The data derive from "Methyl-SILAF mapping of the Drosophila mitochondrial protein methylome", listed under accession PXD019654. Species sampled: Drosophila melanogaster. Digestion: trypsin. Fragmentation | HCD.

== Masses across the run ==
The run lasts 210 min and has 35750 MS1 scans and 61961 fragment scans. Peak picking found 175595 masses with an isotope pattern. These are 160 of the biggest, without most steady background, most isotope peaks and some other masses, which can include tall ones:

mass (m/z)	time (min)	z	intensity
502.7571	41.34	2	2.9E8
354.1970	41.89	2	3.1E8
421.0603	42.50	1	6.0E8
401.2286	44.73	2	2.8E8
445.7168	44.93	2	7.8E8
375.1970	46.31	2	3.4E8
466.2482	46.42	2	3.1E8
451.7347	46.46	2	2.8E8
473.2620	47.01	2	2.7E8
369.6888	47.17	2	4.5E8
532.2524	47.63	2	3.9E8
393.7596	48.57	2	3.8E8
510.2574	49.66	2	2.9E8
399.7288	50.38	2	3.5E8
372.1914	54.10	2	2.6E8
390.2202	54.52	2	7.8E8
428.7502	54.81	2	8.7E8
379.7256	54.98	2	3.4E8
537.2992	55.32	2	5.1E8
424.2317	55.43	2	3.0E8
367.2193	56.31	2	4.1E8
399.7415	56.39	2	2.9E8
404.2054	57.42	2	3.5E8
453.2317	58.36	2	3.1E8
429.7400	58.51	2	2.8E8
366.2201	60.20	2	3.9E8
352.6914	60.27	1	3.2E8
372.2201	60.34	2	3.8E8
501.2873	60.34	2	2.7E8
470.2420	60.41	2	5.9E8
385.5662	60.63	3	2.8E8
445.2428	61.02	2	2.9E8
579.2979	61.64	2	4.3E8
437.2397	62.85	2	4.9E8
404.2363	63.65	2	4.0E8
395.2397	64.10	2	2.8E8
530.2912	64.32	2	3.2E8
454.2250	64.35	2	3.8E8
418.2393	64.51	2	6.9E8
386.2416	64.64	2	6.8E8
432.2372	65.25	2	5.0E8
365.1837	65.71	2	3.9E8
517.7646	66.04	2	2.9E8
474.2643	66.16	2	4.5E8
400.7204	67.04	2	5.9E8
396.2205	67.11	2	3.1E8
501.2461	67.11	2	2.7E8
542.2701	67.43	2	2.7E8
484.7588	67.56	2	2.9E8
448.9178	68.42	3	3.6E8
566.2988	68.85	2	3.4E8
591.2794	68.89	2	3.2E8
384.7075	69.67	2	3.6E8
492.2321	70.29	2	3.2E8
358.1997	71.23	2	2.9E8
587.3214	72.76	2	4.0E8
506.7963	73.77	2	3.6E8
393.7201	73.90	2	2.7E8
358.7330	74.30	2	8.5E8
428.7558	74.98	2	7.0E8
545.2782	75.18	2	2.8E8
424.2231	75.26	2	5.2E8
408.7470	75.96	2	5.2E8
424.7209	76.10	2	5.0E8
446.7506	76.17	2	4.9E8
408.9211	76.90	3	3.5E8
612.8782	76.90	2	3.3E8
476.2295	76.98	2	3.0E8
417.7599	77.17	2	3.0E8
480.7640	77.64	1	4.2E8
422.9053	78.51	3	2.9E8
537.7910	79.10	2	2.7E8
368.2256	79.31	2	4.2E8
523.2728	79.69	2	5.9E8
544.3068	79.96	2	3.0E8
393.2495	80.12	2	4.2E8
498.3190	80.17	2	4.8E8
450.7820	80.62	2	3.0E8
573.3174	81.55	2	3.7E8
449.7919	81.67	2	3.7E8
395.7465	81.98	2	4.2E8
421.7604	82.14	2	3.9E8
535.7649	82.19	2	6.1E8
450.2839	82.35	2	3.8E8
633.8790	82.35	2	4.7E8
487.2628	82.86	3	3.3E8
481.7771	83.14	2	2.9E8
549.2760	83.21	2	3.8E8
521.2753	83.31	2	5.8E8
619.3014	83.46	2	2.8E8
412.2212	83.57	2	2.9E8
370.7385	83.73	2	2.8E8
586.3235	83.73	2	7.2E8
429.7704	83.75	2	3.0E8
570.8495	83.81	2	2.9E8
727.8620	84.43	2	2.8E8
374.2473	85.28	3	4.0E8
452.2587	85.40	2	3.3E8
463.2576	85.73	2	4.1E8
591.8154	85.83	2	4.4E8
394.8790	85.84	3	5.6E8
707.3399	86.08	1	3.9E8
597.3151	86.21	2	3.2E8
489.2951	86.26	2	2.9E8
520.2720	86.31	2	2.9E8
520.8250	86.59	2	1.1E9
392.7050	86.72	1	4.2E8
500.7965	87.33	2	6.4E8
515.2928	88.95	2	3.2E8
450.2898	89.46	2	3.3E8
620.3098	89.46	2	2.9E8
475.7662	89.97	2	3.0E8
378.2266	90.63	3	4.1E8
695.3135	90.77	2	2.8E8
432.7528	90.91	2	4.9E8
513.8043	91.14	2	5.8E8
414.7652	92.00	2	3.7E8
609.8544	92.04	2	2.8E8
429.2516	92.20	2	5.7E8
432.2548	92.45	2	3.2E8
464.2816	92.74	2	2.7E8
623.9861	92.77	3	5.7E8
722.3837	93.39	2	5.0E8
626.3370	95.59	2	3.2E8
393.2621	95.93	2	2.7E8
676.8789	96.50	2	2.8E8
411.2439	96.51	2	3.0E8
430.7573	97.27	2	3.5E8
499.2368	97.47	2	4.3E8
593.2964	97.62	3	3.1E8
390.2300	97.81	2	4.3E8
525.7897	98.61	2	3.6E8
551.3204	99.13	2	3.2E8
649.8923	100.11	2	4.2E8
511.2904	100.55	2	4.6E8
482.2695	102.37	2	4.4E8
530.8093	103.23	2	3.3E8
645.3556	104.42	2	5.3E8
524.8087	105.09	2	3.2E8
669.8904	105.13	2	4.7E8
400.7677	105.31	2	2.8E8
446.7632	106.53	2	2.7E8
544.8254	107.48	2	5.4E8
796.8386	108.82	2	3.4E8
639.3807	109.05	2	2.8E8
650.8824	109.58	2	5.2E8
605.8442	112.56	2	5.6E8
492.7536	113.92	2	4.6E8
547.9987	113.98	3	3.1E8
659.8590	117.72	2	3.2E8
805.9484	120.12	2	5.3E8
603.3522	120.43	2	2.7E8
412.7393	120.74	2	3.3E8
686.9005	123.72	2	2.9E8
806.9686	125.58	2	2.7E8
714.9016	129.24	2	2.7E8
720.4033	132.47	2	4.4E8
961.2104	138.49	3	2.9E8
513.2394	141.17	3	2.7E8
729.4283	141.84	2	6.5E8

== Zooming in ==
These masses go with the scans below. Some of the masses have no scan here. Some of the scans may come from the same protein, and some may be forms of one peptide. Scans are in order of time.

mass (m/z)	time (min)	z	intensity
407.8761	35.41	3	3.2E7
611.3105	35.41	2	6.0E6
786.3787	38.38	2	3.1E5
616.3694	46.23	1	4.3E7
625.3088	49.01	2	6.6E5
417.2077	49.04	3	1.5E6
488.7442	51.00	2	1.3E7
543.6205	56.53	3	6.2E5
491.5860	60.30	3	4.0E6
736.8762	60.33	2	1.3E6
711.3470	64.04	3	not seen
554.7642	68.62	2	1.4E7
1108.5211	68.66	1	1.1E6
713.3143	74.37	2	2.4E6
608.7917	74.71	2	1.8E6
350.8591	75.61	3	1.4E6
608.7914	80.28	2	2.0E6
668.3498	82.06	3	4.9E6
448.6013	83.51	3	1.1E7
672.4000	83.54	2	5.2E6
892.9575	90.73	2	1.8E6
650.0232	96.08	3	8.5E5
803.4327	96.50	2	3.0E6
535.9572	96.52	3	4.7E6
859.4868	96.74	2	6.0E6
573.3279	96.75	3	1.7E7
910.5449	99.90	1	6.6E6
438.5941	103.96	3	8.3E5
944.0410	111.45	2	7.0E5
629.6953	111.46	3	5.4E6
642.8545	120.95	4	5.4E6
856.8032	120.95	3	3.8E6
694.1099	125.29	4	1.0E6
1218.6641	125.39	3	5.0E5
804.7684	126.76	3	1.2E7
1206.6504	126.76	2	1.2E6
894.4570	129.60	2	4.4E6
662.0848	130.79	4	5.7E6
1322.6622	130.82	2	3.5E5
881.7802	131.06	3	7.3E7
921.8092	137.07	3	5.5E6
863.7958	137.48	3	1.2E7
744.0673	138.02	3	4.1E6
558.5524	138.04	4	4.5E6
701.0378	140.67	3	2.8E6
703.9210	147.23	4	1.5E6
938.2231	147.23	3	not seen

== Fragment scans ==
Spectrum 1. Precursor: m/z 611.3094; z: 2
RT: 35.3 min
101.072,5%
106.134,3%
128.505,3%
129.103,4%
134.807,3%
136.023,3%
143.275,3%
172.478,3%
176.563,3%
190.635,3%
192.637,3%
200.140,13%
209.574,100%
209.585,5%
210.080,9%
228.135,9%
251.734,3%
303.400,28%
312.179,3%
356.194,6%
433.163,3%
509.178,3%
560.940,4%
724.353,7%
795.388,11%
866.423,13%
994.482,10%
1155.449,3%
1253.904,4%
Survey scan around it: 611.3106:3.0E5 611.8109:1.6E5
What it could be:
  NLQAATSSHHR | 99%
From: Very long-chain specific acyl-CoA dehydrogenase, mitochondrial (CG7461-RB, C9QPI7)
Explained peaks: 312.179: y2, 724.353: y6, 795.388: y7, 866.423: y8, 994.482: y9, 228.135: b2, 356.194: b3, 200.140: a2, 101.072: immonium Q

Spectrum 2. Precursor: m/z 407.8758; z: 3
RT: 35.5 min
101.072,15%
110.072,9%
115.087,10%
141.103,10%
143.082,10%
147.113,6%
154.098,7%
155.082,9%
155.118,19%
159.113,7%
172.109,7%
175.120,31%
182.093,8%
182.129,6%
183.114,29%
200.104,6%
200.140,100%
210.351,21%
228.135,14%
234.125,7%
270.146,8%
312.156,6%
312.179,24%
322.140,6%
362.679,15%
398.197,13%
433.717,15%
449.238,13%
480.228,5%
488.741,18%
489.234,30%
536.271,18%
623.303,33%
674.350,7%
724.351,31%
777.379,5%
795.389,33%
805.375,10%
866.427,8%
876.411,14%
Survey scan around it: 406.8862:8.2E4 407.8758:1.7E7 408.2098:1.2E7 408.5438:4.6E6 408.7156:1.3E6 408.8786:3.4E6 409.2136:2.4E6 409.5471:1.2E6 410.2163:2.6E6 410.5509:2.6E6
Same neutral mass as scan 1, at another charge and at about the same time. The peaks in common include scan 1's b2, y2, y6, y7 and y8.
What it could be:
  NLQAATSSHHR | 99%
From: Very long-chain specific acyl-CoA dehydrogenase, mitochondrial (CG7461-RB, C9QPI7)
Explained peaks: 175.120: y1, 312.179: y2, 449.238: y3, 536.271: y4, 623.303: y5, 312.156: y5^2+, 724.351: y6, 362.679: y6^2+, 795.389: y7, 398.197: y7^2+, 866.427: y8, 433.717: y8^2+, 228.135: b2, 777.379: y7-18, 488.741: y9-18^2+, 489.234: y9-17^2+, 200.140: a2, 115.087: internal AA-28, 143.082: internal AA, 172.109: internal QA-28, 200.104: internal QA, 101.072: immonium Q, 110.072: immonium H

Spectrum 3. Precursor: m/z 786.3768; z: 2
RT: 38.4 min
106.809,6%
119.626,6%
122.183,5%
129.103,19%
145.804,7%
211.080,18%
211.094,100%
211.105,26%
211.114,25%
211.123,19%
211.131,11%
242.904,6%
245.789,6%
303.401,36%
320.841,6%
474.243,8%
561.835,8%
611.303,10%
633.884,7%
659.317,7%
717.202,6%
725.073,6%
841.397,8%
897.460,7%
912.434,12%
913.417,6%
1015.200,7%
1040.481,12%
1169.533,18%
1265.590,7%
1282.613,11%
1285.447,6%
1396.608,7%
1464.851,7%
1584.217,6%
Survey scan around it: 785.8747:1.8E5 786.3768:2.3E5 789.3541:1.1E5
What it could be:
  KC[Carbamidomethyl]IEQATEHANNR picked at isotope +1 | 99%
From: Very long-chain specific acyl-CoA dehydrogenase, mitochondrial (CG7461-RB, C9QPI7)
Explained peaks: 474.243: y4, 611.303: y5, 841.397: y7, 912.434: y8, 1040.481: y9, 1169.533: y10, 1282.613: y11, 659.317: b5, 1396.608: b12, 1265.590: y11-17

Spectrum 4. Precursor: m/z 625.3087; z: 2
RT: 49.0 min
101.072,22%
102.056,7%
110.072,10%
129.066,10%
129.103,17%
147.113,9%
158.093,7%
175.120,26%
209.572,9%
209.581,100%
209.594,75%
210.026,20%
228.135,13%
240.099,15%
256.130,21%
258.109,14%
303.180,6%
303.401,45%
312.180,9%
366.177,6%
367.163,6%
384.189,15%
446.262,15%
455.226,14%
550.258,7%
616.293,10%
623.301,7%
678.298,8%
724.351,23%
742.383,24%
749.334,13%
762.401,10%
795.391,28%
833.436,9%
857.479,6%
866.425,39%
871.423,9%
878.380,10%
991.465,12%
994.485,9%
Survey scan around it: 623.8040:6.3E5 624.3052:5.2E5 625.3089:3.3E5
Compared with scan 2, the neutral mass is about 28.00 Da heavier. Shared peaks include scan 2's y1, y2, y5, y6, y7 and y8. Shifted by that mass: scan 2's b2 to 256.130.
What it could be:
  [Formyl]-NLQAATSSHHR | 85%
From: Very long-chain specific acyl-CoA dehydrogenase, mitochondrial (CG7461-RB, C9QPI7)
Explained peaks: 175.120: y1, 312.180: y2, 623.301: y5, 724.351: y6, 795.391: y7, 866.425: y8, 994.485: y9, 256.130: b2, 384.189: b3, 455.226: b4, 158.093: y1-17, 366.177: b3-18, 367.163: b3-17, 228.135: a2, 101.072: immonium Q, 110.072: immonium H

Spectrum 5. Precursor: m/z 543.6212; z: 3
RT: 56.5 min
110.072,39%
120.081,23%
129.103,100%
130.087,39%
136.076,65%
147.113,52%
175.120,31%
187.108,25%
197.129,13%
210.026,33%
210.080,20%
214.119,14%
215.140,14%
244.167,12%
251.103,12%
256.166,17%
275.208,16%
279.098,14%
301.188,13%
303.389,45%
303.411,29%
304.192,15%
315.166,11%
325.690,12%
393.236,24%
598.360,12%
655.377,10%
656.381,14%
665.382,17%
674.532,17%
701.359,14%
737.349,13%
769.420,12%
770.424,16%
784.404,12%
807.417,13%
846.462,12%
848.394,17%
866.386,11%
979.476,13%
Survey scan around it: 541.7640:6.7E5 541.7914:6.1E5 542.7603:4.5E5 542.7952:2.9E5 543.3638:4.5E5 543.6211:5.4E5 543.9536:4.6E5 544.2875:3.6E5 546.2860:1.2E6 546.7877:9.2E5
What it could be:
  RVHKEIEEEFNAK | 90%
From: Glyoxylate reductase/hydroxypyruvate reductase (CG9331-RA, C6TP73)
Explained peaks: 147.113: y1, 737.349: y6, 866.386: y7, 979.476: y8, 393.236: b3, 325.690: b5^2+, 129.103: y1-18, 130.087: y1-17, 315.166: y3-17, 110.072: immonium H, 120.081: immonium F

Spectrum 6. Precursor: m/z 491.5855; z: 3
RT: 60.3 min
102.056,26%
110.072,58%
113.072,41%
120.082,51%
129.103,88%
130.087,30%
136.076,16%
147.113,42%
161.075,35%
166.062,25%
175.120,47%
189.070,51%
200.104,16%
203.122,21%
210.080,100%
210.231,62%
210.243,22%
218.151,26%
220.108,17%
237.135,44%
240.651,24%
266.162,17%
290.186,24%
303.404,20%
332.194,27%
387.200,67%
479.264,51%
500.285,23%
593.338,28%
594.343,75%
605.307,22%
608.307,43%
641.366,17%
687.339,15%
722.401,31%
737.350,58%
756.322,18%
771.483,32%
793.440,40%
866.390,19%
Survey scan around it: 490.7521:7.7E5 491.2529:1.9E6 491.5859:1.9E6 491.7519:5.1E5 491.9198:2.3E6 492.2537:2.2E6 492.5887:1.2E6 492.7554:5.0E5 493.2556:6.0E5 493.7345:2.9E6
Relative to scan 5, this peptide measures about 156.11 Da lighter. Shared peaks include scan 5's y1, y6 and y7. Shifted by that mass: that scan's b3 to 237.135 (b2 here).
What it could be:
  VHKEIEEEFNAK | 99%
From: Glyoxylate reductase/hydroxypyruvate reductase (CG9331-RA, C6TP73)
Explained peaks: 147.113: y1, 218.151: y2, 332.194: y3, 479.264: y4, 608.307: y5, 737.350: y6, 866.390: y7, 687.339: y11^2+, 237.135: b2, 129.103: y1-18, 130.087: y1-17, 102.056: immonium E, 110.072: immonium H, 120.082: immonium F

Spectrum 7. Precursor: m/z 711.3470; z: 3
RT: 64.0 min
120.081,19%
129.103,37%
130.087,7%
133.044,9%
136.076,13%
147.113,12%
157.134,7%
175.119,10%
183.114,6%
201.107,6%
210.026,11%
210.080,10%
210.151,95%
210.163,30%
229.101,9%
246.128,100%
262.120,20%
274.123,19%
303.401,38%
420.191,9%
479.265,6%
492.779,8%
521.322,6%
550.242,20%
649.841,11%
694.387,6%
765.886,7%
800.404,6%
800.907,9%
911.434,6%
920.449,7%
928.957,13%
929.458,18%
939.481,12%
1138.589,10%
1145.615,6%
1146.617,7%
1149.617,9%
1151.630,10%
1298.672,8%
What it could be:
  C[Carbamidomethyl]IEQATEHANNRVQFGQK picked at isotope +2 | 90%
From: Very long-chain specific acyl-CoA dehydrogenase, mitochondrial (CG7461-RB, C9QPI7)
Explained peaks: 147.113: y1, 479.265: y4, 1298.672: y11, 649.841: y11^2+, 800.404: y14^2+, 928.957: y16^2+, 274.123: b2, 129.103: y1-18, 130.087: y1-17, 920.449: y16-17^2+, 133.044: a1, 246.128: a2, 120.081: immonium F, 800.907: y14^2+ isotope, 929.458: y16^2+ isotope

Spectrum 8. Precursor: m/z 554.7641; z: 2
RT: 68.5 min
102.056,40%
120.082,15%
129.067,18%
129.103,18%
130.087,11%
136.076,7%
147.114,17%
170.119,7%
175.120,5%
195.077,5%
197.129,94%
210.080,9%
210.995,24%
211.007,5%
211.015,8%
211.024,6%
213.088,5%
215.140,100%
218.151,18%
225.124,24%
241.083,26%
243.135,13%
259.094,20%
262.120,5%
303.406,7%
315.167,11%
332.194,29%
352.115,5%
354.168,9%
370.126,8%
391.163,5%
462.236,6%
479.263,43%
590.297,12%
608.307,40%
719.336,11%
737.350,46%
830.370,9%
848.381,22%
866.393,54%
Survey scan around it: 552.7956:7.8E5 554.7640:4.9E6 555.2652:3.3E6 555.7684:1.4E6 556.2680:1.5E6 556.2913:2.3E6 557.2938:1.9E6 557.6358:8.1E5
Compared with scan 6, the neutral mass is about 364.22 Da lighter. Shared peaks include scan 6's y1, y2, y3, y4, y5, y6 and y7.
What it could be:
  EIEEEFNAK | 99%
From: Glyoxylate reductase/hydroxypyruvate reductase (CG9331-RA, C6TP73)
Explained peaks: 147.114: y1, 218.151: y2, 332.194: y3, 479.263: y4, 608.307: y5, 737.350: y6, 866.393: y7, 243.135: b2, 129.103: y1-18, 130.087: y1-17, 315.167: y3-17, 462.236: y4-17, 590.297: y5-18, 719.336: y6-18, 848.381: y7-18, 225.124: b2-18, 354.168: b3-18, 102.056: a1, 215.140: a2, 241.083: internal EE-18, 259.094: internal EE, 262.120: internal FN, 391.163: internal EFN, 120.082: immonium F

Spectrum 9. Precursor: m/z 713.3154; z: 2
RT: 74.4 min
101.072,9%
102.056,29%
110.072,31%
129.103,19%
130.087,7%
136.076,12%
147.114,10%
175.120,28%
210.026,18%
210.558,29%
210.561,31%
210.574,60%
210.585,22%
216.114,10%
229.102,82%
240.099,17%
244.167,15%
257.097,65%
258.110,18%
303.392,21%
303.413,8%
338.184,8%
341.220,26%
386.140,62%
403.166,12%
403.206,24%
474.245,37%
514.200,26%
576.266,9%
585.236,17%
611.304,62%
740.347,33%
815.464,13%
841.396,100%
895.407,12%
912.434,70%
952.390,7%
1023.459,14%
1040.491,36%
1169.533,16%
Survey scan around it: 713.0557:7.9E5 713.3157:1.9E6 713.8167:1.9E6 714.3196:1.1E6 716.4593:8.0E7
What it could be:
  C[Pyro-carbamidomethyl]IEQATEHANNR | 75%
From: Very long-chain specific acyl-CoA dehydrogenase, mitochondrial (CG7461-RB, C9QPI7), if the peptide is right
Explained peaks: 175.120: y1, 403.206: y3, 474.245: y4, 611.304: y5, 740.347: y6, 841.396: y7, 912.434: y8, 1040.491: y9, 1169.533: y10, 257.097: b2, 386.140: b3, 514.200: b4, 585.236: b5, 952.390: b8, 895.407: y8-17, 1023.459: y9-17, 576.266: y10-18^2+, 229.102: a2, 240.099: internal EQ-18, 258.110: internal EQ, 101.072: immonium Q, 102.056: immonium E, 110.072: immonium H

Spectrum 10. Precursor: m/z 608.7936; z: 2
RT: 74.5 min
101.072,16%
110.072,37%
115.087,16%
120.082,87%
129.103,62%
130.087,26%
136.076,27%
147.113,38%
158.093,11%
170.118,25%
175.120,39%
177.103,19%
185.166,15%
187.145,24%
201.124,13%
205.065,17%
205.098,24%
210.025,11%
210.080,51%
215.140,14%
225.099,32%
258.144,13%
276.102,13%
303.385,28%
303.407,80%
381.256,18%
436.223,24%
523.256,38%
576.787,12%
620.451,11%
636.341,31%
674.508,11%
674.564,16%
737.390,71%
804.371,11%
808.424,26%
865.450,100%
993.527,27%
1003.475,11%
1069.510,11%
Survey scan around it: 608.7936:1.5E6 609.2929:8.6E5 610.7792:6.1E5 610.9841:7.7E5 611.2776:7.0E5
What it could be:
  FGM[Oxidation]GATLSGTMK | 99%
From: Very long-chain specific acyl-CoA dehydrogenase, mitochondrial (CG7461-RB, C9QPI7)
Explained peaks: 147.113: y1, 436.223: y4, 523.256: y5, 636.341: y6, 737.390: y7, 808.424: y8, 865.450: y9, 1069.510: y11, 205.098: b2, 129.103: y1-18, 130.087: y1-17, 177.103: a2, 187.145: internal TL-28, 201.124: internal LS, 205.065: internal GM[Oxidation], 215.140: internal TL, 258.144: internal LSG, 276.102: internal M[Oxidation]GA, 120.082: immonium F

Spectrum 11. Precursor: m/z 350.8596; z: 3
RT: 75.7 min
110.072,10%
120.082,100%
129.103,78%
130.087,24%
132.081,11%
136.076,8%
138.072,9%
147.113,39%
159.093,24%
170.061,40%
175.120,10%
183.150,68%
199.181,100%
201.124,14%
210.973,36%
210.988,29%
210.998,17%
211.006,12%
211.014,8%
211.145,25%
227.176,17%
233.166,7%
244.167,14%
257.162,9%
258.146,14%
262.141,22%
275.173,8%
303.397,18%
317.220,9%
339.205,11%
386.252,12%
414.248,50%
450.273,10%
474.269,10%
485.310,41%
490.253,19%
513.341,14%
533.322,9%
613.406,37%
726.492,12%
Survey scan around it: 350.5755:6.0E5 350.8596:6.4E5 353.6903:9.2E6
What it could be:
  RLSGFDIDK | 99%
From: Glyoxylate reductase/hydroxypyruvate reductase (CG9331-RA, C6TP73)
Explained peaks: 147.113: y1, 262.141: y2, 490.253: y4, 414.248: b4, 129.103: y1-18, 130.087: y1-17, 386.252: a4, 258.146: internal LSG, 120.082: immonium F

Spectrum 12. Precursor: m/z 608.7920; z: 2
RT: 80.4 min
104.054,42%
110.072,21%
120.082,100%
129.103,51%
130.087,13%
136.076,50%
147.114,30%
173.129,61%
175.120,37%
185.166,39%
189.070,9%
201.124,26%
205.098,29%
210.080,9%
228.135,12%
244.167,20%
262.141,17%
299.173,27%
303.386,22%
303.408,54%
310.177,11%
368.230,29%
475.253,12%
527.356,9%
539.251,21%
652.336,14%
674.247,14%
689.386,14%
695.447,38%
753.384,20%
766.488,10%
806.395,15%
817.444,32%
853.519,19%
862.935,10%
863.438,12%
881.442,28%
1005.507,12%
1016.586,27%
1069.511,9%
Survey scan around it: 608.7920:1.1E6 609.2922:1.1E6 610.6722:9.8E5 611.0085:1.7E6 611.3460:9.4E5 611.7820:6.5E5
The same precursor as scan 10, but 6 min later. A modification may sit on another residue here, which would move the fragments between the two sites. The peaks in common include that scan's b2, y1 and y11.
What it could be:
  FGMGATLSGTM[Oxidation]K | 99%
From: Very long-chain specific acyl-CoA dehydrogenase, mitochondrial (CG7461-RB, C9QPI7)
Explained peaks: 147.114: y1, 539.251: y5, 652.336: y6, 753.384: y7, 881.442: y9, 1069.511: y11, 205.098: b2, 129.103: y1-18, 130.087: y1-17, 475.253: y5-64, 689.386: y7-64, 817.444: y9-64, 863.438: y9-18, 1005.507: y11-64, 104.054: immonium M, 120.082: immonium F
Likely also present: TVYSAPAPVLAK (2+), giving 201.124: b2, 527.356: y5, 695.447: y7, 766.488: y8, 853.519: y9, 1016.586: y10

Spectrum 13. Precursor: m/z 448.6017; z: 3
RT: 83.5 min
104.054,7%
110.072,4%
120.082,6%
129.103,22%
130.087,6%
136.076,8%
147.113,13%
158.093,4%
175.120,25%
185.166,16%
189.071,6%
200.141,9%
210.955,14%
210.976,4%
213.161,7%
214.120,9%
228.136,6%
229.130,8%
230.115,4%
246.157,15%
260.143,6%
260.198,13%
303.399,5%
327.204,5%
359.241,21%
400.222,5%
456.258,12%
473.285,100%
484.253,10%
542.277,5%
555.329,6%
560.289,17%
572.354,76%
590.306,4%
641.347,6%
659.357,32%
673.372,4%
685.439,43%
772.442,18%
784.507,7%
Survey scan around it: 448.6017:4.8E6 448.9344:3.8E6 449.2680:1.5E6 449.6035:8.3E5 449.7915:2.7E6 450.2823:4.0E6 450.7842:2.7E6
What it could be:
  MKQTAVLVNIAR | 98%
From: Glyoxylate reductase/hydroxypyruvate reductase (CG9331-RA, C6TP73)
Explained peaks: 175.120: y1, 246.157: y2, 359.241: y3, 473.285: y4, 572.354: y5, 685.439: y6, 784.507: y7, 260.143: b2, 560.289: b5, 659.357: b6, 772.442: b7, 158.093: y1-17, 229.130: y2-17, 456.258: y4-17, 555.329: y5-17, 542.277: b5-18, 641.347: b6-18, 185.166: internal VL-28, 200.141: internal NI-28, 213.161: internal VL, 214.120: internal VN, 228.136: internal NI, 230.115: internal QT, 327.204: internal LVN, 400.222: internal QTAV, 104.054: immonium M

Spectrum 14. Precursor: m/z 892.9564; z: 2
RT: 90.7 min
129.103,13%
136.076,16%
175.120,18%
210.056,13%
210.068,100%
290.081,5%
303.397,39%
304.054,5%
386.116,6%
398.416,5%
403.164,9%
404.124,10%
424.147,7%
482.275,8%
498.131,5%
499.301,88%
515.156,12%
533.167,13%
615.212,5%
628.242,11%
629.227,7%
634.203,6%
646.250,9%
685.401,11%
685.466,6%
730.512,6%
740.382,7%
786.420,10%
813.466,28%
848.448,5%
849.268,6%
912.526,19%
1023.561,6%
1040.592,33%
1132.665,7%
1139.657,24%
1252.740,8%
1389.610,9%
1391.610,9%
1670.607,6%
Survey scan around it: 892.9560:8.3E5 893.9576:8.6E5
What it could be:
  ENC[Carbamidomethyl]EIVQVQSVPINR | 99%
From: Glyoxylate reductase/hydroxypyruvate reductase (CG9331-RA, C6TP73)
Explained peaks: 175.120: y1, 499.301: y4, 685.401: y6, 813.466: y7, 912.526: y8, 1040.592: y9, 1139.657: y10, 1252.740: y11, 404.124: b3, 533.167: b4, 646.250: b5, 482.275: y4-17, 1023.561: y9-17, 386.116: b3-18, 515.156: b4-18, 628.242: b5-18, 629.227: b5-17, 290.081: internal C[Carbamidomethyl]E, 403.164: internal C[Carbamidomethyl]EI

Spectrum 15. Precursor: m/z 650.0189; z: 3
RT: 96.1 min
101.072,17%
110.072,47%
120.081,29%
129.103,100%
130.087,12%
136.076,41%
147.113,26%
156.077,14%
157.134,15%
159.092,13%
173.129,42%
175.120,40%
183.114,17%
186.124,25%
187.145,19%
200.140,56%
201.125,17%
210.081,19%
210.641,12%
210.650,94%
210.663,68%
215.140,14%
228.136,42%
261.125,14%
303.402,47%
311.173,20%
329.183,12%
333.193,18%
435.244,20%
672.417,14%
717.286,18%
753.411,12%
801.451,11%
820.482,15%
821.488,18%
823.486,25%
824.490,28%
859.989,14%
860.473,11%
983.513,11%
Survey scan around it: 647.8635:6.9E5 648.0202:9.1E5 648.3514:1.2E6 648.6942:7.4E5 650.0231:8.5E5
What it could be:
  GKIVNQDDLYEALKANR picked at isotope +1 | 75%
From: Glyoxylate reductase/hydroxypyruvate reductase (CG9331-RA, C6TP73), if the peptide is right
Explained peaks: 175.120: y1, 672.417: y6, 801.451: y7, 186.124: b2, 983.513: b9, 101.072: immonium Q, 136.076: immonium Y

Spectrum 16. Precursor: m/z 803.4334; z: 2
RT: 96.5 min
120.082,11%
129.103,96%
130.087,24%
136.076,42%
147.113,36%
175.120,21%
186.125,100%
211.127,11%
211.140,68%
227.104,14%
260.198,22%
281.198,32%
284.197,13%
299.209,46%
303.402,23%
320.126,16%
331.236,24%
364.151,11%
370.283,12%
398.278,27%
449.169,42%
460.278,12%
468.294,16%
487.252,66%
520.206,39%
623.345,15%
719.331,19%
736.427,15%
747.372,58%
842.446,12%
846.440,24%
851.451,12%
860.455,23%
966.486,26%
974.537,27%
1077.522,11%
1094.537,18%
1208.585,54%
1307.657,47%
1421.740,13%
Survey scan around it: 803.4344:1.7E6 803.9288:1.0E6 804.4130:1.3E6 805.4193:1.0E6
What it could be:
  GKIVNQDDLYEALK | 99%
From: Glyoxylate reductase/hydroxypyruvate reductase (CG9331-RA, C6TP73)
Explained peaks: 147.113: y1, 260.198: y2, 331.236: y3, 460.278: y4, 623.345: y5, 736.427: y6, 851.451: y7, 966.486: y8, 1094.537: y9, 1208.585: y10, 1307.657: y11, 186.125: b2, 299.209: b3, 398.278: b4, 129.103: y1-18, 130.087: y1-17, 1077.522: y9-17, 281.198: b3-18, 370.283: a4, 364.151: internal YEA, 136.076: immonium Y

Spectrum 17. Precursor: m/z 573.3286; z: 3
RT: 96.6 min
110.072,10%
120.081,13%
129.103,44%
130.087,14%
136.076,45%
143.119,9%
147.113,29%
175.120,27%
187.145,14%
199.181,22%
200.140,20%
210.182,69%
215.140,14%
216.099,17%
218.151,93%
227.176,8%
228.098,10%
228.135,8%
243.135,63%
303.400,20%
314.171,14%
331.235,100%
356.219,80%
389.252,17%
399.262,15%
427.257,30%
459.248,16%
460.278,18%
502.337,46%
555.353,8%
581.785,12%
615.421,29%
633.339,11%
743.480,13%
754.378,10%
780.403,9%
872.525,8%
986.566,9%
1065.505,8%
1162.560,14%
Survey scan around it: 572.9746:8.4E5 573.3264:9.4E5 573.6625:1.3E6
What it could be:
  YNKNIVNEQILLTR | 99%
From: Very long-chain specific acyl-CoA dehydrogenase, mitochondrial (CG7461-RB, C9QPI7)
Explained peaks: 175.120: y1, 389.252: y3, 502.337: y4, 615.421: y5, 743.480: y6, 872.525: y7, 986.566: y8, 633.339: b5, 136.076: immonium Y

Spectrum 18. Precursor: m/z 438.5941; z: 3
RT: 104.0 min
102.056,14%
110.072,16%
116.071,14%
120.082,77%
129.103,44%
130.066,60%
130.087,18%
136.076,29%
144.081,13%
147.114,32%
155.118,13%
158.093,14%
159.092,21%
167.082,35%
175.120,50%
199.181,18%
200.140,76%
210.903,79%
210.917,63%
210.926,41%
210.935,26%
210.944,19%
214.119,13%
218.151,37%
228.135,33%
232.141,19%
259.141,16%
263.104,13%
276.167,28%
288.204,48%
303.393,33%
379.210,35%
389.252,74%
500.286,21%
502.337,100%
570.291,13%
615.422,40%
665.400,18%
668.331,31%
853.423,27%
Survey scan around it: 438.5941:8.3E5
What it could be:
  NIVNEQILLTR picked at isotope +1 | 99%
From: Very long-chain specific acyl-CoA dehydrogenase, mitochondrial (CG7461-RB, C9QPI7)
Explained peaks: 175.120: y1, 276.167: y2, 389.252: y3, 502.337: y4, 615.422: y5, 228.135: b2, 570.291: b5, 158.093: y1-17, 259.141: y2-17, 200.140: a2, 102.056: immonium E

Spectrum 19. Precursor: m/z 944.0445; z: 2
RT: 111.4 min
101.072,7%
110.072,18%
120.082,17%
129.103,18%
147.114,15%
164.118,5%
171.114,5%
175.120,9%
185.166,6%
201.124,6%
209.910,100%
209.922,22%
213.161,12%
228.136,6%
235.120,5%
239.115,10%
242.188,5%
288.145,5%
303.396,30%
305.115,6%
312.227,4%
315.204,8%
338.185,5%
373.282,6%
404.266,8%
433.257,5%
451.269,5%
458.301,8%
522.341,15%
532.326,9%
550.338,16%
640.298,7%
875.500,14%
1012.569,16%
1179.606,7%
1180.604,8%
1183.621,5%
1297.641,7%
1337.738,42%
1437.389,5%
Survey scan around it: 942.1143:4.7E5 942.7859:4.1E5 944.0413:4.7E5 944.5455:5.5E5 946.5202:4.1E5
What it could be:
  VLVTHPEVPQEGIDLLK | 90%
From: Glyoxylate reductase/hydroxypyruvate reductase (CG9331-RA, C6TP73)
Explained peaks: 147.114: y1, 373.282: y3, 1012.569: y9, 1337.738: y12, 213.161: b2, 312.227: b3, 550.338: b5, 875.500: b8, 129.103: y1-18, 242.188: y2-18, 532.326: b5-18, 185.166: a2, 522.341: a5, 338.185: internal VTH, 451.269: internal LVTH, 640.298: internal PQEGID, 101.072: immonium Q, 110.072: immonium H

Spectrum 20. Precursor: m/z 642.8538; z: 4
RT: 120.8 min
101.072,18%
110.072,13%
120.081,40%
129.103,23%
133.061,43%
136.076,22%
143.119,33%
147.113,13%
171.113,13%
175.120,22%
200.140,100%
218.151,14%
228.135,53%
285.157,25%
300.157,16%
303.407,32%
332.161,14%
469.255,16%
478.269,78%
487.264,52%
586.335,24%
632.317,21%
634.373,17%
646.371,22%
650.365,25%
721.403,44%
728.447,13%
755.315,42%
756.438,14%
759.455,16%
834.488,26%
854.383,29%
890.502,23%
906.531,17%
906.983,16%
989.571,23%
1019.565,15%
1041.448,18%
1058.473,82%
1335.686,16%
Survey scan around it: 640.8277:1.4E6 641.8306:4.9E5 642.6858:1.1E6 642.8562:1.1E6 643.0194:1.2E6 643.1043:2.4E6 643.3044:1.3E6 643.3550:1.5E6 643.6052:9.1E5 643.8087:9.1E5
What it could be:
  RAASTVGLGGTDLSGHVVGELLPYAK | 90%
From: Very long-chain specific acyl-CoA dehydrogenase, mitochondrial (CG7461-RB, C9QPI7)
Explained peaks: 147.113: y1, 218.151: y2, 478.269: y4, 890.502: y8, 989.571: y9, 906.983: y18^2+, 487.264: b5, 586.335: b6, 756.438: b8, 129.103: y1-18, 200.140: y2-18, 469.255: b5-18, 285.157: b6-17^2+, 728.447: a8, 228.135: internal GLG, 300.157: internal GEL, 332.161: internal PYA, 110.072: immonium H, 136.076: immonium Y
Likely also present: RVNFDKFGQLATVFQR (3+), giving 175.120: y1, 632.317: b5, 650.365: y5, 721.403: y6, 834.488: y7, 1019.565: y9

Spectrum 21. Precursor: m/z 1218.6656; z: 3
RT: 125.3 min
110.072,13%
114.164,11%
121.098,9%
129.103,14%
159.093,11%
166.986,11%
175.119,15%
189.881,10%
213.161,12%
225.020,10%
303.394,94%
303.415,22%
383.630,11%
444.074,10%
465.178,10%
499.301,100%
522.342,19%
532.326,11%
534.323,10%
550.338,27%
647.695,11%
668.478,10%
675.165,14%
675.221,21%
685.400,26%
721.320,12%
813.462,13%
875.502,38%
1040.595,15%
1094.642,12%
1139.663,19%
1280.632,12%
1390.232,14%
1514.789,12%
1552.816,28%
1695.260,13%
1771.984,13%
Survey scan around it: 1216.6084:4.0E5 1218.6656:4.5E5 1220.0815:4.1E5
Relative to scan 19, this peptide measures about 1766.90 Da heavier. The peaks in common include that scan's b2, b5 and b8.
What it could be:
  VLVTHPEVPQEGIDLLKEN[Deamidated]C[Carbamidomethyl]EIVQVQSVPINR | 75%
  VLVTHPEVPQEGIDLLKENC[Carbamidomethyl]EIVQVQSVPINR picked at isotope +1 | 10%
Deamidation and a 13C precursor both add about 1 Da.
From: Glyoxylate reductase/hydroxypyruvate reductase (CG9331-RA, C6TP73)
Explained peaks under the best match: 175.119: y1, 499.301: y4, 685.400: y6, 813.462: y7, 1040.595: y9, 1139.663: y10, 1390.232: y24^2+, 1552.816: y27^2+, 213.161: b2, 550.338: b5, 875.502: b8, 1514.789: b14, 532.326: b5-18, 522.342: a5, 110.072: immonium H

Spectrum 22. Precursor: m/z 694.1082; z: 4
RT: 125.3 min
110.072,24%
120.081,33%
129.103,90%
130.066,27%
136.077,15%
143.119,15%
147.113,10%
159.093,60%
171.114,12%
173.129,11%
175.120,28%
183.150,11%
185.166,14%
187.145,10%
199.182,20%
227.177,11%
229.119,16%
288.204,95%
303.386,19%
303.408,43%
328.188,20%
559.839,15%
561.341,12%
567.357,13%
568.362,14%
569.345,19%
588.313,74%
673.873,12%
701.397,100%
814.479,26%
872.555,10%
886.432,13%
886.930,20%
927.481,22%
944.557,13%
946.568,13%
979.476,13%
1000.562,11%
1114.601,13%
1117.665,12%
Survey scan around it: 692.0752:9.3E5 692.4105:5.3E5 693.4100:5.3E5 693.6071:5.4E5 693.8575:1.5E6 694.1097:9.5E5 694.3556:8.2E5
What it could be:
  KTIDNDKWENYHLNWLLGQDIR picked at isotope +2 | 85%
From: Glyoxylate reductase/hydroxypyruvate reductase (CG9331-RA, C6TP73)
Explained peaks: 175.120: y1, 288.204: y2, 588.313: y5, 701.397: y6, 814.479: y7, 1000.562: y8, 1114.601: y9, 886.432: b14^2+, 979.476: b15^2+, 673.873: y11-18^2+, 143.119: internal LG-28, 171.114: internal LG, 199.182: internal LL-28, 227.177: internal LL, 229.119: internal ID, 110.072: immonium H, 136.077: immonium Y, 159.093: immonium W, 886.930: b14^2+ isotope

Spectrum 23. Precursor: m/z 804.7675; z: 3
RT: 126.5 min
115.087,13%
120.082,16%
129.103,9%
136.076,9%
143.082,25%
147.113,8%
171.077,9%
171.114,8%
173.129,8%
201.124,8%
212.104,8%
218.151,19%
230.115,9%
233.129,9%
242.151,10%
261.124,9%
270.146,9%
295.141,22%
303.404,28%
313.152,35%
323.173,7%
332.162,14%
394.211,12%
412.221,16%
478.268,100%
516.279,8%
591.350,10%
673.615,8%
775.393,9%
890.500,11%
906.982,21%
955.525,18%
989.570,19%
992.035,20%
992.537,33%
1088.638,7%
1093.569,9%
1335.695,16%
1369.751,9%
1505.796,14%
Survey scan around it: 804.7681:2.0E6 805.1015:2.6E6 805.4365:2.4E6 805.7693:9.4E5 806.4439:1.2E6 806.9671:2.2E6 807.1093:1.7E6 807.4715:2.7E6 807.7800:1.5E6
Against scan 20, this peptide measures about 156.11 Da lighter. Shared peaks include scan 20's y1, y2, y4, y8, y9 and y18^2+.
What it could be:
  AASTVGLGGTDLSGHVVGELLPYAK | 99%
From: Very long-chain specific acyl-CoA dehydrogenase, mitochondrial (CG7461-RB, C9QPI7)
Explained peaks: 147.113: y1, 218.151: y2, 478.268: y4, 591.350: y5, 890.500: y8, 989.570: y9, 1088.638: y10, 1369.751: y13, 906.982: y18^2+, 992.035: y20^2+, 143.082: b2, 230.115: b3, 129.103: y1-18, 201.124: y2-17, 212.104: b3-18, 313.152: b4-18, 412.221: b5-18, 115.087: a2, 171.114: internal GL, 233.129: internal PY-28, 261.124: internal PY, 332.162: internal PYA, 136.076: immonium Y, 992.537: y20^2+ isotope

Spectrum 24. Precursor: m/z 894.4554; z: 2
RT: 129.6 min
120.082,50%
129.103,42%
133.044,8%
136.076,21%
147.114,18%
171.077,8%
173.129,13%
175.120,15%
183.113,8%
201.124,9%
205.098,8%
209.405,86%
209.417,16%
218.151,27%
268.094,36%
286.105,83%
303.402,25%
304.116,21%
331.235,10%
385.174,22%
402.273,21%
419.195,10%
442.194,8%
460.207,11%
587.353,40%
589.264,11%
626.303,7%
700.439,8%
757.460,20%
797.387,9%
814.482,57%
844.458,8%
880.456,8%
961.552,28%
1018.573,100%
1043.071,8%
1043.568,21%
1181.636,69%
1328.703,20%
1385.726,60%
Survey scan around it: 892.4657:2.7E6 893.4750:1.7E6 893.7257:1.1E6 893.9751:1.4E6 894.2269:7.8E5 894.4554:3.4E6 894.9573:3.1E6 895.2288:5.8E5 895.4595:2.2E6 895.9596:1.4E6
What it could be:
  DSTVGFYGFGGIGQAIAK | 99%
From: Glyoxylate reductase/hydroxypyruvate reductase (CG9331-RA, C6TP73)
Explained peaks: 147.114: y1, 218.151: y2, 331.235: y3, 402.273: y4, 587.353: y6, 700.439: y7, 757.460: y8, 814.482: y9, 961.552: y10, 1018.573: y11, 1181.636: y12, 1328.703: y13, 1385.726: y14, 304.116: b3, 460.207: b5, 129.103: y1-18, 201.124: y2-17, 286.105: b3-18, 385.174: b4-18, 442.194: b5-18, 589.264: b6-18, 205.098: internal GF, 120.082: immonium F, 136.076: immonium Y

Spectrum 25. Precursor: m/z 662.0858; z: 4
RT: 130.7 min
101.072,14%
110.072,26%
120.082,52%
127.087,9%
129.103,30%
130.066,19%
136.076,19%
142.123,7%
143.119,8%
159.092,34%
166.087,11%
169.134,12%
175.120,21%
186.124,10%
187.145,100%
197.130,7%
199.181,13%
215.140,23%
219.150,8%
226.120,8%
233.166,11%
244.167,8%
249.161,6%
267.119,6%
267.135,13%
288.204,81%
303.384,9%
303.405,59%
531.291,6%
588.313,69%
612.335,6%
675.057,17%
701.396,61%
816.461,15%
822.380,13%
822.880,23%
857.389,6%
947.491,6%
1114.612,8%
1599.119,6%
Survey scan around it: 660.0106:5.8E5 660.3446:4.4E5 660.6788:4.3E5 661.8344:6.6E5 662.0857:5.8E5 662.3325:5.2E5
What it could be:
  TIDNDKWENYHLNWLLGQDIR picked at isotope +2 | 90%
From: Glyoxylate reductase/hydroxypyruvate reductase (CG9331-RA, C6TP73)
Explained peaks: 175.120: y1, 288.204: y2, 531.291: y4, 588.313: y5, 701.396: y6, 1114.612: y9, 215.140: b2, 822.380: b13^2+, 197.130: b2-18, 187.145: a2, 101.072: immonium Q, 110.072: immonium H, 136.076: immonium Y, 159.092: immonium W, 822.880: b13^2+ isotope

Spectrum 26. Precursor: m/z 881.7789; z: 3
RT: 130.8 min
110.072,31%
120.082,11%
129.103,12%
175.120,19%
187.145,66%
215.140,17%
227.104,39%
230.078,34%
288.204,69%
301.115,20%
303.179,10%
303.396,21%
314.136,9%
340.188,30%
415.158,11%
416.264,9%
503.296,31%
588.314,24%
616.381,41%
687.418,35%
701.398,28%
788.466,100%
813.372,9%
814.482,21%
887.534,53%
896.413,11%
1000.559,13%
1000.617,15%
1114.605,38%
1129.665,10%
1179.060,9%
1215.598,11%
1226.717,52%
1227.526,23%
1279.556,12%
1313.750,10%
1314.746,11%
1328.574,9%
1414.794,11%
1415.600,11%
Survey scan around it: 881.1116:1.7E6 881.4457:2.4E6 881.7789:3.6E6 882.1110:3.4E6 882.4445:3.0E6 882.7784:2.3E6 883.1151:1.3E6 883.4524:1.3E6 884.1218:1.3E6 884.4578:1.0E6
What it could be:
  TIDNDKWENYHLNWLLGQDIR | 90%
From: Glyoxylate reductase/hydroxypyruvate reductase (CG9331-RA, C6TP73)
Explained peaks: 175.120: y1, 288.204: y2, 588.314: y5, 701.398: y6, 814.482: y7, 1000.559: y8, 1114.605: y9, 215.140: b2, 1279.556: b10, 813.372: b13-18^2+, 187.145: a2, 301.115: internal GQD, 110.072: immonium H

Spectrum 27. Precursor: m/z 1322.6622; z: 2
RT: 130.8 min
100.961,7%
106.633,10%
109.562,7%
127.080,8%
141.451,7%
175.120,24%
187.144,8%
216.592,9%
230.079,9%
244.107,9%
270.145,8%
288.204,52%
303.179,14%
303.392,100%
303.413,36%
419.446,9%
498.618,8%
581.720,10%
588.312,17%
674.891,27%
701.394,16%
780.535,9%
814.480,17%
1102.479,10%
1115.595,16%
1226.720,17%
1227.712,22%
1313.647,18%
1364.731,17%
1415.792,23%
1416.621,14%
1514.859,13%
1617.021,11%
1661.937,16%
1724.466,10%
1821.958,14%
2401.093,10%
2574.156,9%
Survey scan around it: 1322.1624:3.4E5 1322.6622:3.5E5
What it could be:
  TIDNDKWENYHLNWLLGQDIR picked at isotope +1 | 90%
From: Glyoxylate reductase/hydroxypyruvate reductase (CG9331-RA, C6TP73)
Explained peaks: 175.120: y1, 288.204: y2, 588.312: y5, 701.394: y6, 814.480: y7, 1364.731: y11, 1416.621: b11, 187.144: a2, 1313.647: parent-17^2+

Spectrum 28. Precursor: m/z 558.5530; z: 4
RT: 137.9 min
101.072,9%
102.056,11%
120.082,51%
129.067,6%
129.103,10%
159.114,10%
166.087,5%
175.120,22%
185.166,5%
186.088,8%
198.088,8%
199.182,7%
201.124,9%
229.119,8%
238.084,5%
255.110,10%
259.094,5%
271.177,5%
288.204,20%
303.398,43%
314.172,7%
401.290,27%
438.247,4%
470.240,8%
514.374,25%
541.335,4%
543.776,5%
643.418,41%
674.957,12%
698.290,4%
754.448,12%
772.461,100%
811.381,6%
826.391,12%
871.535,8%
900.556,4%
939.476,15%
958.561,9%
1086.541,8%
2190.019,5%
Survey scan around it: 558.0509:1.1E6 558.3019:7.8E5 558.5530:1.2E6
What it could be:
  KTAHC[Carbamidomethyl]IDLFGQSVEELLLR picked at isotope +2 | 99%
From: Very long-chain specific acyl-CoA dehydrogenase, mitochondrial (CG7461-RB, C9QPI7)
Explained peaks: 175.120: y1, 288.204: y2, 401.290: y3, 514.374: y4, 643.418: y5, 772.461: y6, 871.535: y7, 958.561: y8, 438.247: b4, 826.391: b7, 939.476: b8, 470.240: b8^2+, 1086.541: b9, 543.776: b9^2+, 271.177: y2-17, 754.448: y6-18, 186.088: internal GQ, 201.124: internal ID-28, 229.119: internal ID, 259.094: internal EE, 101.072: immonium Q, 102.056: immonium E, 120.082: immonium F

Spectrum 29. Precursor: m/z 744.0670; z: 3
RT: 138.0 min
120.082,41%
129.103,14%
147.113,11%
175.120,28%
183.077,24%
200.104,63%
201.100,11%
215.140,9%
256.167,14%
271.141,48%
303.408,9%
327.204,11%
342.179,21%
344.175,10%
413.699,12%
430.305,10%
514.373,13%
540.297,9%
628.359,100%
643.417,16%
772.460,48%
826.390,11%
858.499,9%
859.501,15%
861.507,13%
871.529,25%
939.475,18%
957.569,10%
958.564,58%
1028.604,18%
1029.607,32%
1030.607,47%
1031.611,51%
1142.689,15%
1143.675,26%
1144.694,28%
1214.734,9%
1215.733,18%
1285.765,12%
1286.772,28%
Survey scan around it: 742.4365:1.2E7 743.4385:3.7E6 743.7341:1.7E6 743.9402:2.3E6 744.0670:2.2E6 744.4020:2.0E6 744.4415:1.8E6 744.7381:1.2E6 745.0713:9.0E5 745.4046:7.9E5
What it could be:
  KTAHC[Carbamidomethyl]IDLFGQSVEELLLR picked at isotope +1 | 90%
From: Very long-chain specific acyl-CoA dehydrogenase, mitochondrial (CG7461-RB, C9QPI7)
Explained peaks: 175.120: y1, 514.373: y4, 643.417: y5, 772.460: y6, 871.529: y7, 958.564: y8, 826.390: b7, 413.699: b7^2+, 939.475: b8, 120.082: immonium F

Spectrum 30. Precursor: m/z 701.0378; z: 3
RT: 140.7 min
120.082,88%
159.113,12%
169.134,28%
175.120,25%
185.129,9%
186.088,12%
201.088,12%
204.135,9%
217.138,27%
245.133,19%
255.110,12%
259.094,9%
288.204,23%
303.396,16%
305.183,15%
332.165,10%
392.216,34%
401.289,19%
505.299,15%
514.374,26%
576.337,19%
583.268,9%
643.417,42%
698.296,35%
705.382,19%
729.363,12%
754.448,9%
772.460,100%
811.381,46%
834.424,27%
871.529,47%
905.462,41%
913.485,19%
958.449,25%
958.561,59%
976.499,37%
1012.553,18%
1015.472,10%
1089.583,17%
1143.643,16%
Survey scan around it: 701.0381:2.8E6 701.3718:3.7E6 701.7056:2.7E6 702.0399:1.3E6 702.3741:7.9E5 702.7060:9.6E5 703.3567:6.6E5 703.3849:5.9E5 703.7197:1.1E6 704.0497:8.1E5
What it could be:
  TAHC[Carbamidomethyl]IDLFGQSVEELLLR | 90%
From: Very long-chain specific acyl-CoA dehydrogenase, mitochondrial (CG7461-RB, C9QPI7)
Explained peaks: 175.120: y1, 288.204: y2, 401.289: y3, 514.374: y4, 643.417: y5, 772.460: y6, 871.529: y7, 958.561: y8, 1143.643: y10, 583.268: b5, 698.296: b6, 811.381: b7, 958.449: b8, 1015.472: b9, 754.448: y6-18, 186.088: internal GQ, 259.094: internal EE, 120.082: immonium F

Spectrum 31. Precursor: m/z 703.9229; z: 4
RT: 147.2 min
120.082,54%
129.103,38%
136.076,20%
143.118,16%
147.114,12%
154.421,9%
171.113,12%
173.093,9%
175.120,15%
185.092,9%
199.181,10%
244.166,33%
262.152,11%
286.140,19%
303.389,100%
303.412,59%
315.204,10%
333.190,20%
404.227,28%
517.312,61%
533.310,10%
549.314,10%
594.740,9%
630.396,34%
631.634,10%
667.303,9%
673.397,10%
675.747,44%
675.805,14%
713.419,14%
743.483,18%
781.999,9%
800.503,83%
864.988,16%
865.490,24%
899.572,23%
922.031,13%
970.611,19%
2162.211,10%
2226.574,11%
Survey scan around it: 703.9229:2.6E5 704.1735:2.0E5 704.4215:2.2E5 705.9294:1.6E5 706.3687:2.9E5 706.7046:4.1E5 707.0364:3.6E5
What it could be:
  KIPLGHTPTVLNTAVADLAVGLLIAASR picked at isotope +1 | 80%
  KIPLGHTPTVLN[Deamidated]TAVADLAVGLLIAASR | 5%
Deamidation and a 13C precursor both add about 1 Da.
From: Glyoxylate reductase/hydroxypyruvate reductase (CG9331-RA, C6TP73)
Explained peaks under the best match: 175.120: y1, 262.152: y2, 333.190: y3, 404.227: y4, 517.312: y5, 630.396: y6, 743.483: y7, 800.503: y8, 899.572: y9, 970.611: y10, 864.988: b17^2+, 713.419: b14-18^2+, 286.140: internal VAD, 865.490: b17^2+ isotope

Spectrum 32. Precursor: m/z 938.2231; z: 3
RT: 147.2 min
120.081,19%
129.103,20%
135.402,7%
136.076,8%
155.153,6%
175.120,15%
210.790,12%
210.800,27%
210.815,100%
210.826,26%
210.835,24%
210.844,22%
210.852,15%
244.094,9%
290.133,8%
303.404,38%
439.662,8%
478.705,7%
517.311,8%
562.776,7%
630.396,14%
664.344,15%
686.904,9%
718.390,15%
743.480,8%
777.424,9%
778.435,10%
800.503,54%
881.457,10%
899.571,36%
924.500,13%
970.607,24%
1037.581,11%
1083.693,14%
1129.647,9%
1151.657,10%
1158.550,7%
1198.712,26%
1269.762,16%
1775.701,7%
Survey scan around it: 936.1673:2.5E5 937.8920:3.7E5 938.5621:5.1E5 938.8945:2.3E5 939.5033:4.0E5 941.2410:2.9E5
What it could be:
  KIPLGHTPTVLNTAVADLAVGLLIAASR picked at isotope +1 | 85%
From: Glyoxylate reductase/hydroxypyruvate reductase (CG9331-RA, C6TP73)
Explained peaks: 175.120: y1, 517.311: y5, 630.396: y6, 743.480: y7, 800.503: y8, 899.571: y9, 970.607: y10, 1083.693: y11, 1198.712: y12, 1269.762: y13, 686.904: b13^2+

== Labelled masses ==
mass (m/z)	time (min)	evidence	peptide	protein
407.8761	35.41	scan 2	NLQAATSSHHR	Very long-chain specific acyl-CoA dehydrogenase, mitochondrial (C9QPI7)
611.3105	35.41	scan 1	NLQAATSSHHR	Very long-chain specific acyl-CoA dehydrogenase, mitochondrial (C9QPI7)
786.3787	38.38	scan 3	KC[Carbamidomethyl]IEQATEHANNR picked at isotope +1	Very long-chain specific acyl-CoA dehydrogenase, mitochondrial (C9QPI7)
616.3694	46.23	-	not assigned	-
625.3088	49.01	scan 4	[Formyl]-NLQAATSSHHR	Very long-chain specific acyl-CoA dehydrogenase, mitochondrial (C9QPI7)
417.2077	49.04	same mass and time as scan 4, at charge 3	[Formyl]-NLQAATSSHHR	Very long-chain specific acyl-CoA dehydrogenase, mitochondrial (C9QPI7)
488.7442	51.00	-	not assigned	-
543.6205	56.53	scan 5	RVHKEIEEEFNAK	Glyoxylate reductase/hydroxypyruvate reductase (C6TP73)
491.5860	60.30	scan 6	VHKEIEEEFNAK	Glyoxylate reductase/hydroxypyruvate reductase (C6TP73)
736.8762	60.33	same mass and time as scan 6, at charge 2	VHKEIEEEFNAK	Glyoxylate reductase/hydroxypyruvate reductase (C6TP73)
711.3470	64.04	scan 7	C[Carbamidomethyl]IEQATEHANNRVQFGQK picked at isotope +2	Very long-chain specific acyl-CoA dehydrogenase, mitochondrial (C9QPI7)
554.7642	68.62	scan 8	EIEEEFNAK	Glyoxylate reductase/hydroxypyruvate reductase (C6TP73)
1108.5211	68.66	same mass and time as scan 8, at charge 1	EIEEEFNAK	Glyoxylate reductase/hydroxypyruvate reductase (C6TP73)
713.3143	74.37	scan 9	C[Pyro-carbamidomethyl]IEQATEHANNR (uncertain)	Very long-chain specific acyl-CoA dehydrogenase, mitochondrial (C9QPI7), if the peptide is right
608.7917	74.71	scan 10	FGM[Oxidation]GATLSGTMK	Very long-chain specific acyl-CoA dehydrogenase, mitochondrial (C9QPI7)
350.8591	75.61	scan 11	RLSGFDIDK	Glyoxylate reductase/hydroxypyruvate reductase (C6TP73)
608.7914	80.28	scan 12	FGMGATLSGTM[Oxidation]K	Very long-chain specific acyl-CoA dehydrogenase, mitochondrial (C9QPI7)
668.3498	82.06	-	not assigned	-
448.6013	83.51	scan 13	MKQTAVLVNIAR	Glyoxylate reductase/hydroxypyruvate reductase (C6TP73)
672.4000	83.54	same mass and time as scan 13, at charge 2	MKQTAVLVNIAR	Glyoxylate reductase/hydroxypyruvate reductase (C6TP73)
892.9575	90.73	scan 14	ENC[Carbamidomethyl]EIVQVQSVPINR	Glyoxylate reductase/hydroxypyruvate reductase (C6TP73)
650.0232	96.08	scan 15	GKIVNQDDLYEALKANR picked at isotope +1 (uncertain)	Glyoxylate reductase/hydroxypyruvate reductase (C6TP73), if the peptide is right
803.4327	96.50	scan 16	GKIVNQDDLYEALK	Glyoxylate reductase/hydroxypyruvate reductase (C6TP73)
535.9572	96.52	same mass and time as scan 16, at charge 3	GKIVNQDDLYEALK	Glyoxylate reductase/hydroxypyruvate reductase (C6TP73)
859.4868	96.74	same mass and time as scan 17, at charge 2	YNKNIVNEQILLTR	Very long-chain specific acyl-CoA dehydrogenase, mitochondrial (C9QPI7)
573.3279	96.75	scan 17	YNKNIVNEQILLTR	Very long-chain specific acyl-CoA dehydrogenase, mitochondrial (C9QPI7)
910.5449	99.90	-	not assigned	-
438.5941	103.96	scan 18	NIVNEQILLTR picked at isotope +1	Very long-chain specific acyl-CoA dehydrogenase, mitochondrial (C9QPI7)
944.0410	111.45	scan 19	VLVTHPEVPQEGIDLLK	Glyoxylate reductase/hydroxypyruvate reductase (C6TP73)
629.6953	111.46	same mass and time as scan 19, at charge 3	VLVTHPEVPQEGIDLLK	Glyoxylate reductase/hydroxypyruvate reductase (C6TP73)
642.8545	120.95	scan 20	RAASTVGLGGTDLSGHVVGELLPYAK	Very long-chain specific acyl-CoA dehydrogenase, mitochondrial (C9QPI7)
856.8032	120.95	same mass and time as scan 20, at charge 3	RAASTVGLGGTDLSGHVVGELLPYAK	Very long-chain specific acyl-CoA dehydrogenase, mitochondrial (C9QPI7)
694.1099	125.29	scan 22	KTIDNDKWENYHLNWLLGQDIR picked at isotope +2	Glyoxylate reductase/hydroxypyruvate reductase (C6TP73)
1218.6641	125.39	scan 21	VLVTHPEVPQEGIDLLKEN[Deamidated]C[Carbamidomethyl]EIVQVQSVPINR (uncertain)	Glyoxylate reductase/hydroxypyruvate reductase (C6TP73)
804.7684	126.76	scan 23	AASTVGLGGTDLSGHVVGELLPYAK	Very long-chain specific acyl-CoA dehydrogenase, mitochondrial (C9QPI7)
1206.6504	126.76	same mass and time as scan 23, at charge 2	AASTVGLGGTDLSGHVVGELLPYAK	Very long-chain specific acyl-CoA dehydrogenase, mitochondrial (C9QPI7)
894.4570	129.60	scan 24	DSTVGFYGFGGIGQAIAK	Glyoxylate reductase/hydroxypyruvate reductase (C6TP73)
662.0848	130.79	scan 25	TIDNDKWENYHLNWLLGQDIR picked at isotope +2	Glyoxylate reductase/hydroxypyruvate reductase (C6TP73)
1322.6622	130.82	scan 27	TIDNDKWENYHLNWLLGQDIR picked at isotope +1	Glyoxylate reductase/hydroxypyruvate reductase (C6TP73)
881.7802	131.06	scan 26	TIDNDKWENYHLNWLLGQDIR	Glyoxylate reductase/hydroxypyruvate reductase (C6TP73)
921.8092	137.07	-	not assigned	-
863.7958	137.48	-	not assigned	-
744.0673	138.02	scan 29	KTAHC[Carbamidomethyl]IDLFGQSVEELLLR picked at isotope +1	Very long-chain specific acyl-CoA dehydrogenase, mitochondrial (C9QPI7)
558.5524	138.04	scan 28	KTAHC[Carbamidomethyl]IDLFGQSVEELLLR picked at isotope +2	Very long-chain specific acyl-CoA dehydrogenase, mitochondrial (C9QPI7)
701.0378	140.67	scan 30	TAHC[Carbamidomethyl]IDLFGQSVEELLLR	Very long-chain specific acyl-CoA dehydrogenase, mitochondrial (C9QPI7)
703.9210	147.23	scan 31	KIPLGHTPTVLNTAVADLAVGLLIAASR picked at isotope +1 (uncertain)	Glyoxylate reductase/hydroxypyruvate reductase (C6TP73)
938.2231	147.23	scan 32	KIPLGHTPTVLNTAVADLAVGLLIAASR picked at isotope +1	Glyoxylate reductase/hydroxypyruvate reductase (C6TP73)

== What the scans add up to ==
- Scans 1, 2, 3, 4, 7, 10, 12, 17, 18, 20, 23, 28, 29 and 30: 10 peptides of Very long-chain specific acyl-CoA dehydrogenase, mitochondrial (CG7461-RB, C9QPI7). These scans cover residues 332-362, 498-556 and 606-616 of its 644 residues. Scan 9 may belong here too.
- Scans 5, 6, 8, 11, 13, 14, 16, 19, 21, 22, 24, 25, 26, 27, 31 and 32: 13 peptides of Glyoxylate reductase/hydroxypyruvate reductase (CG9331-RA, C6TP73). These scans cover residues 54-85, 140-167, 174-222, 230-242 and 278-303 of its 371 residues. Scan 15 may belong here too.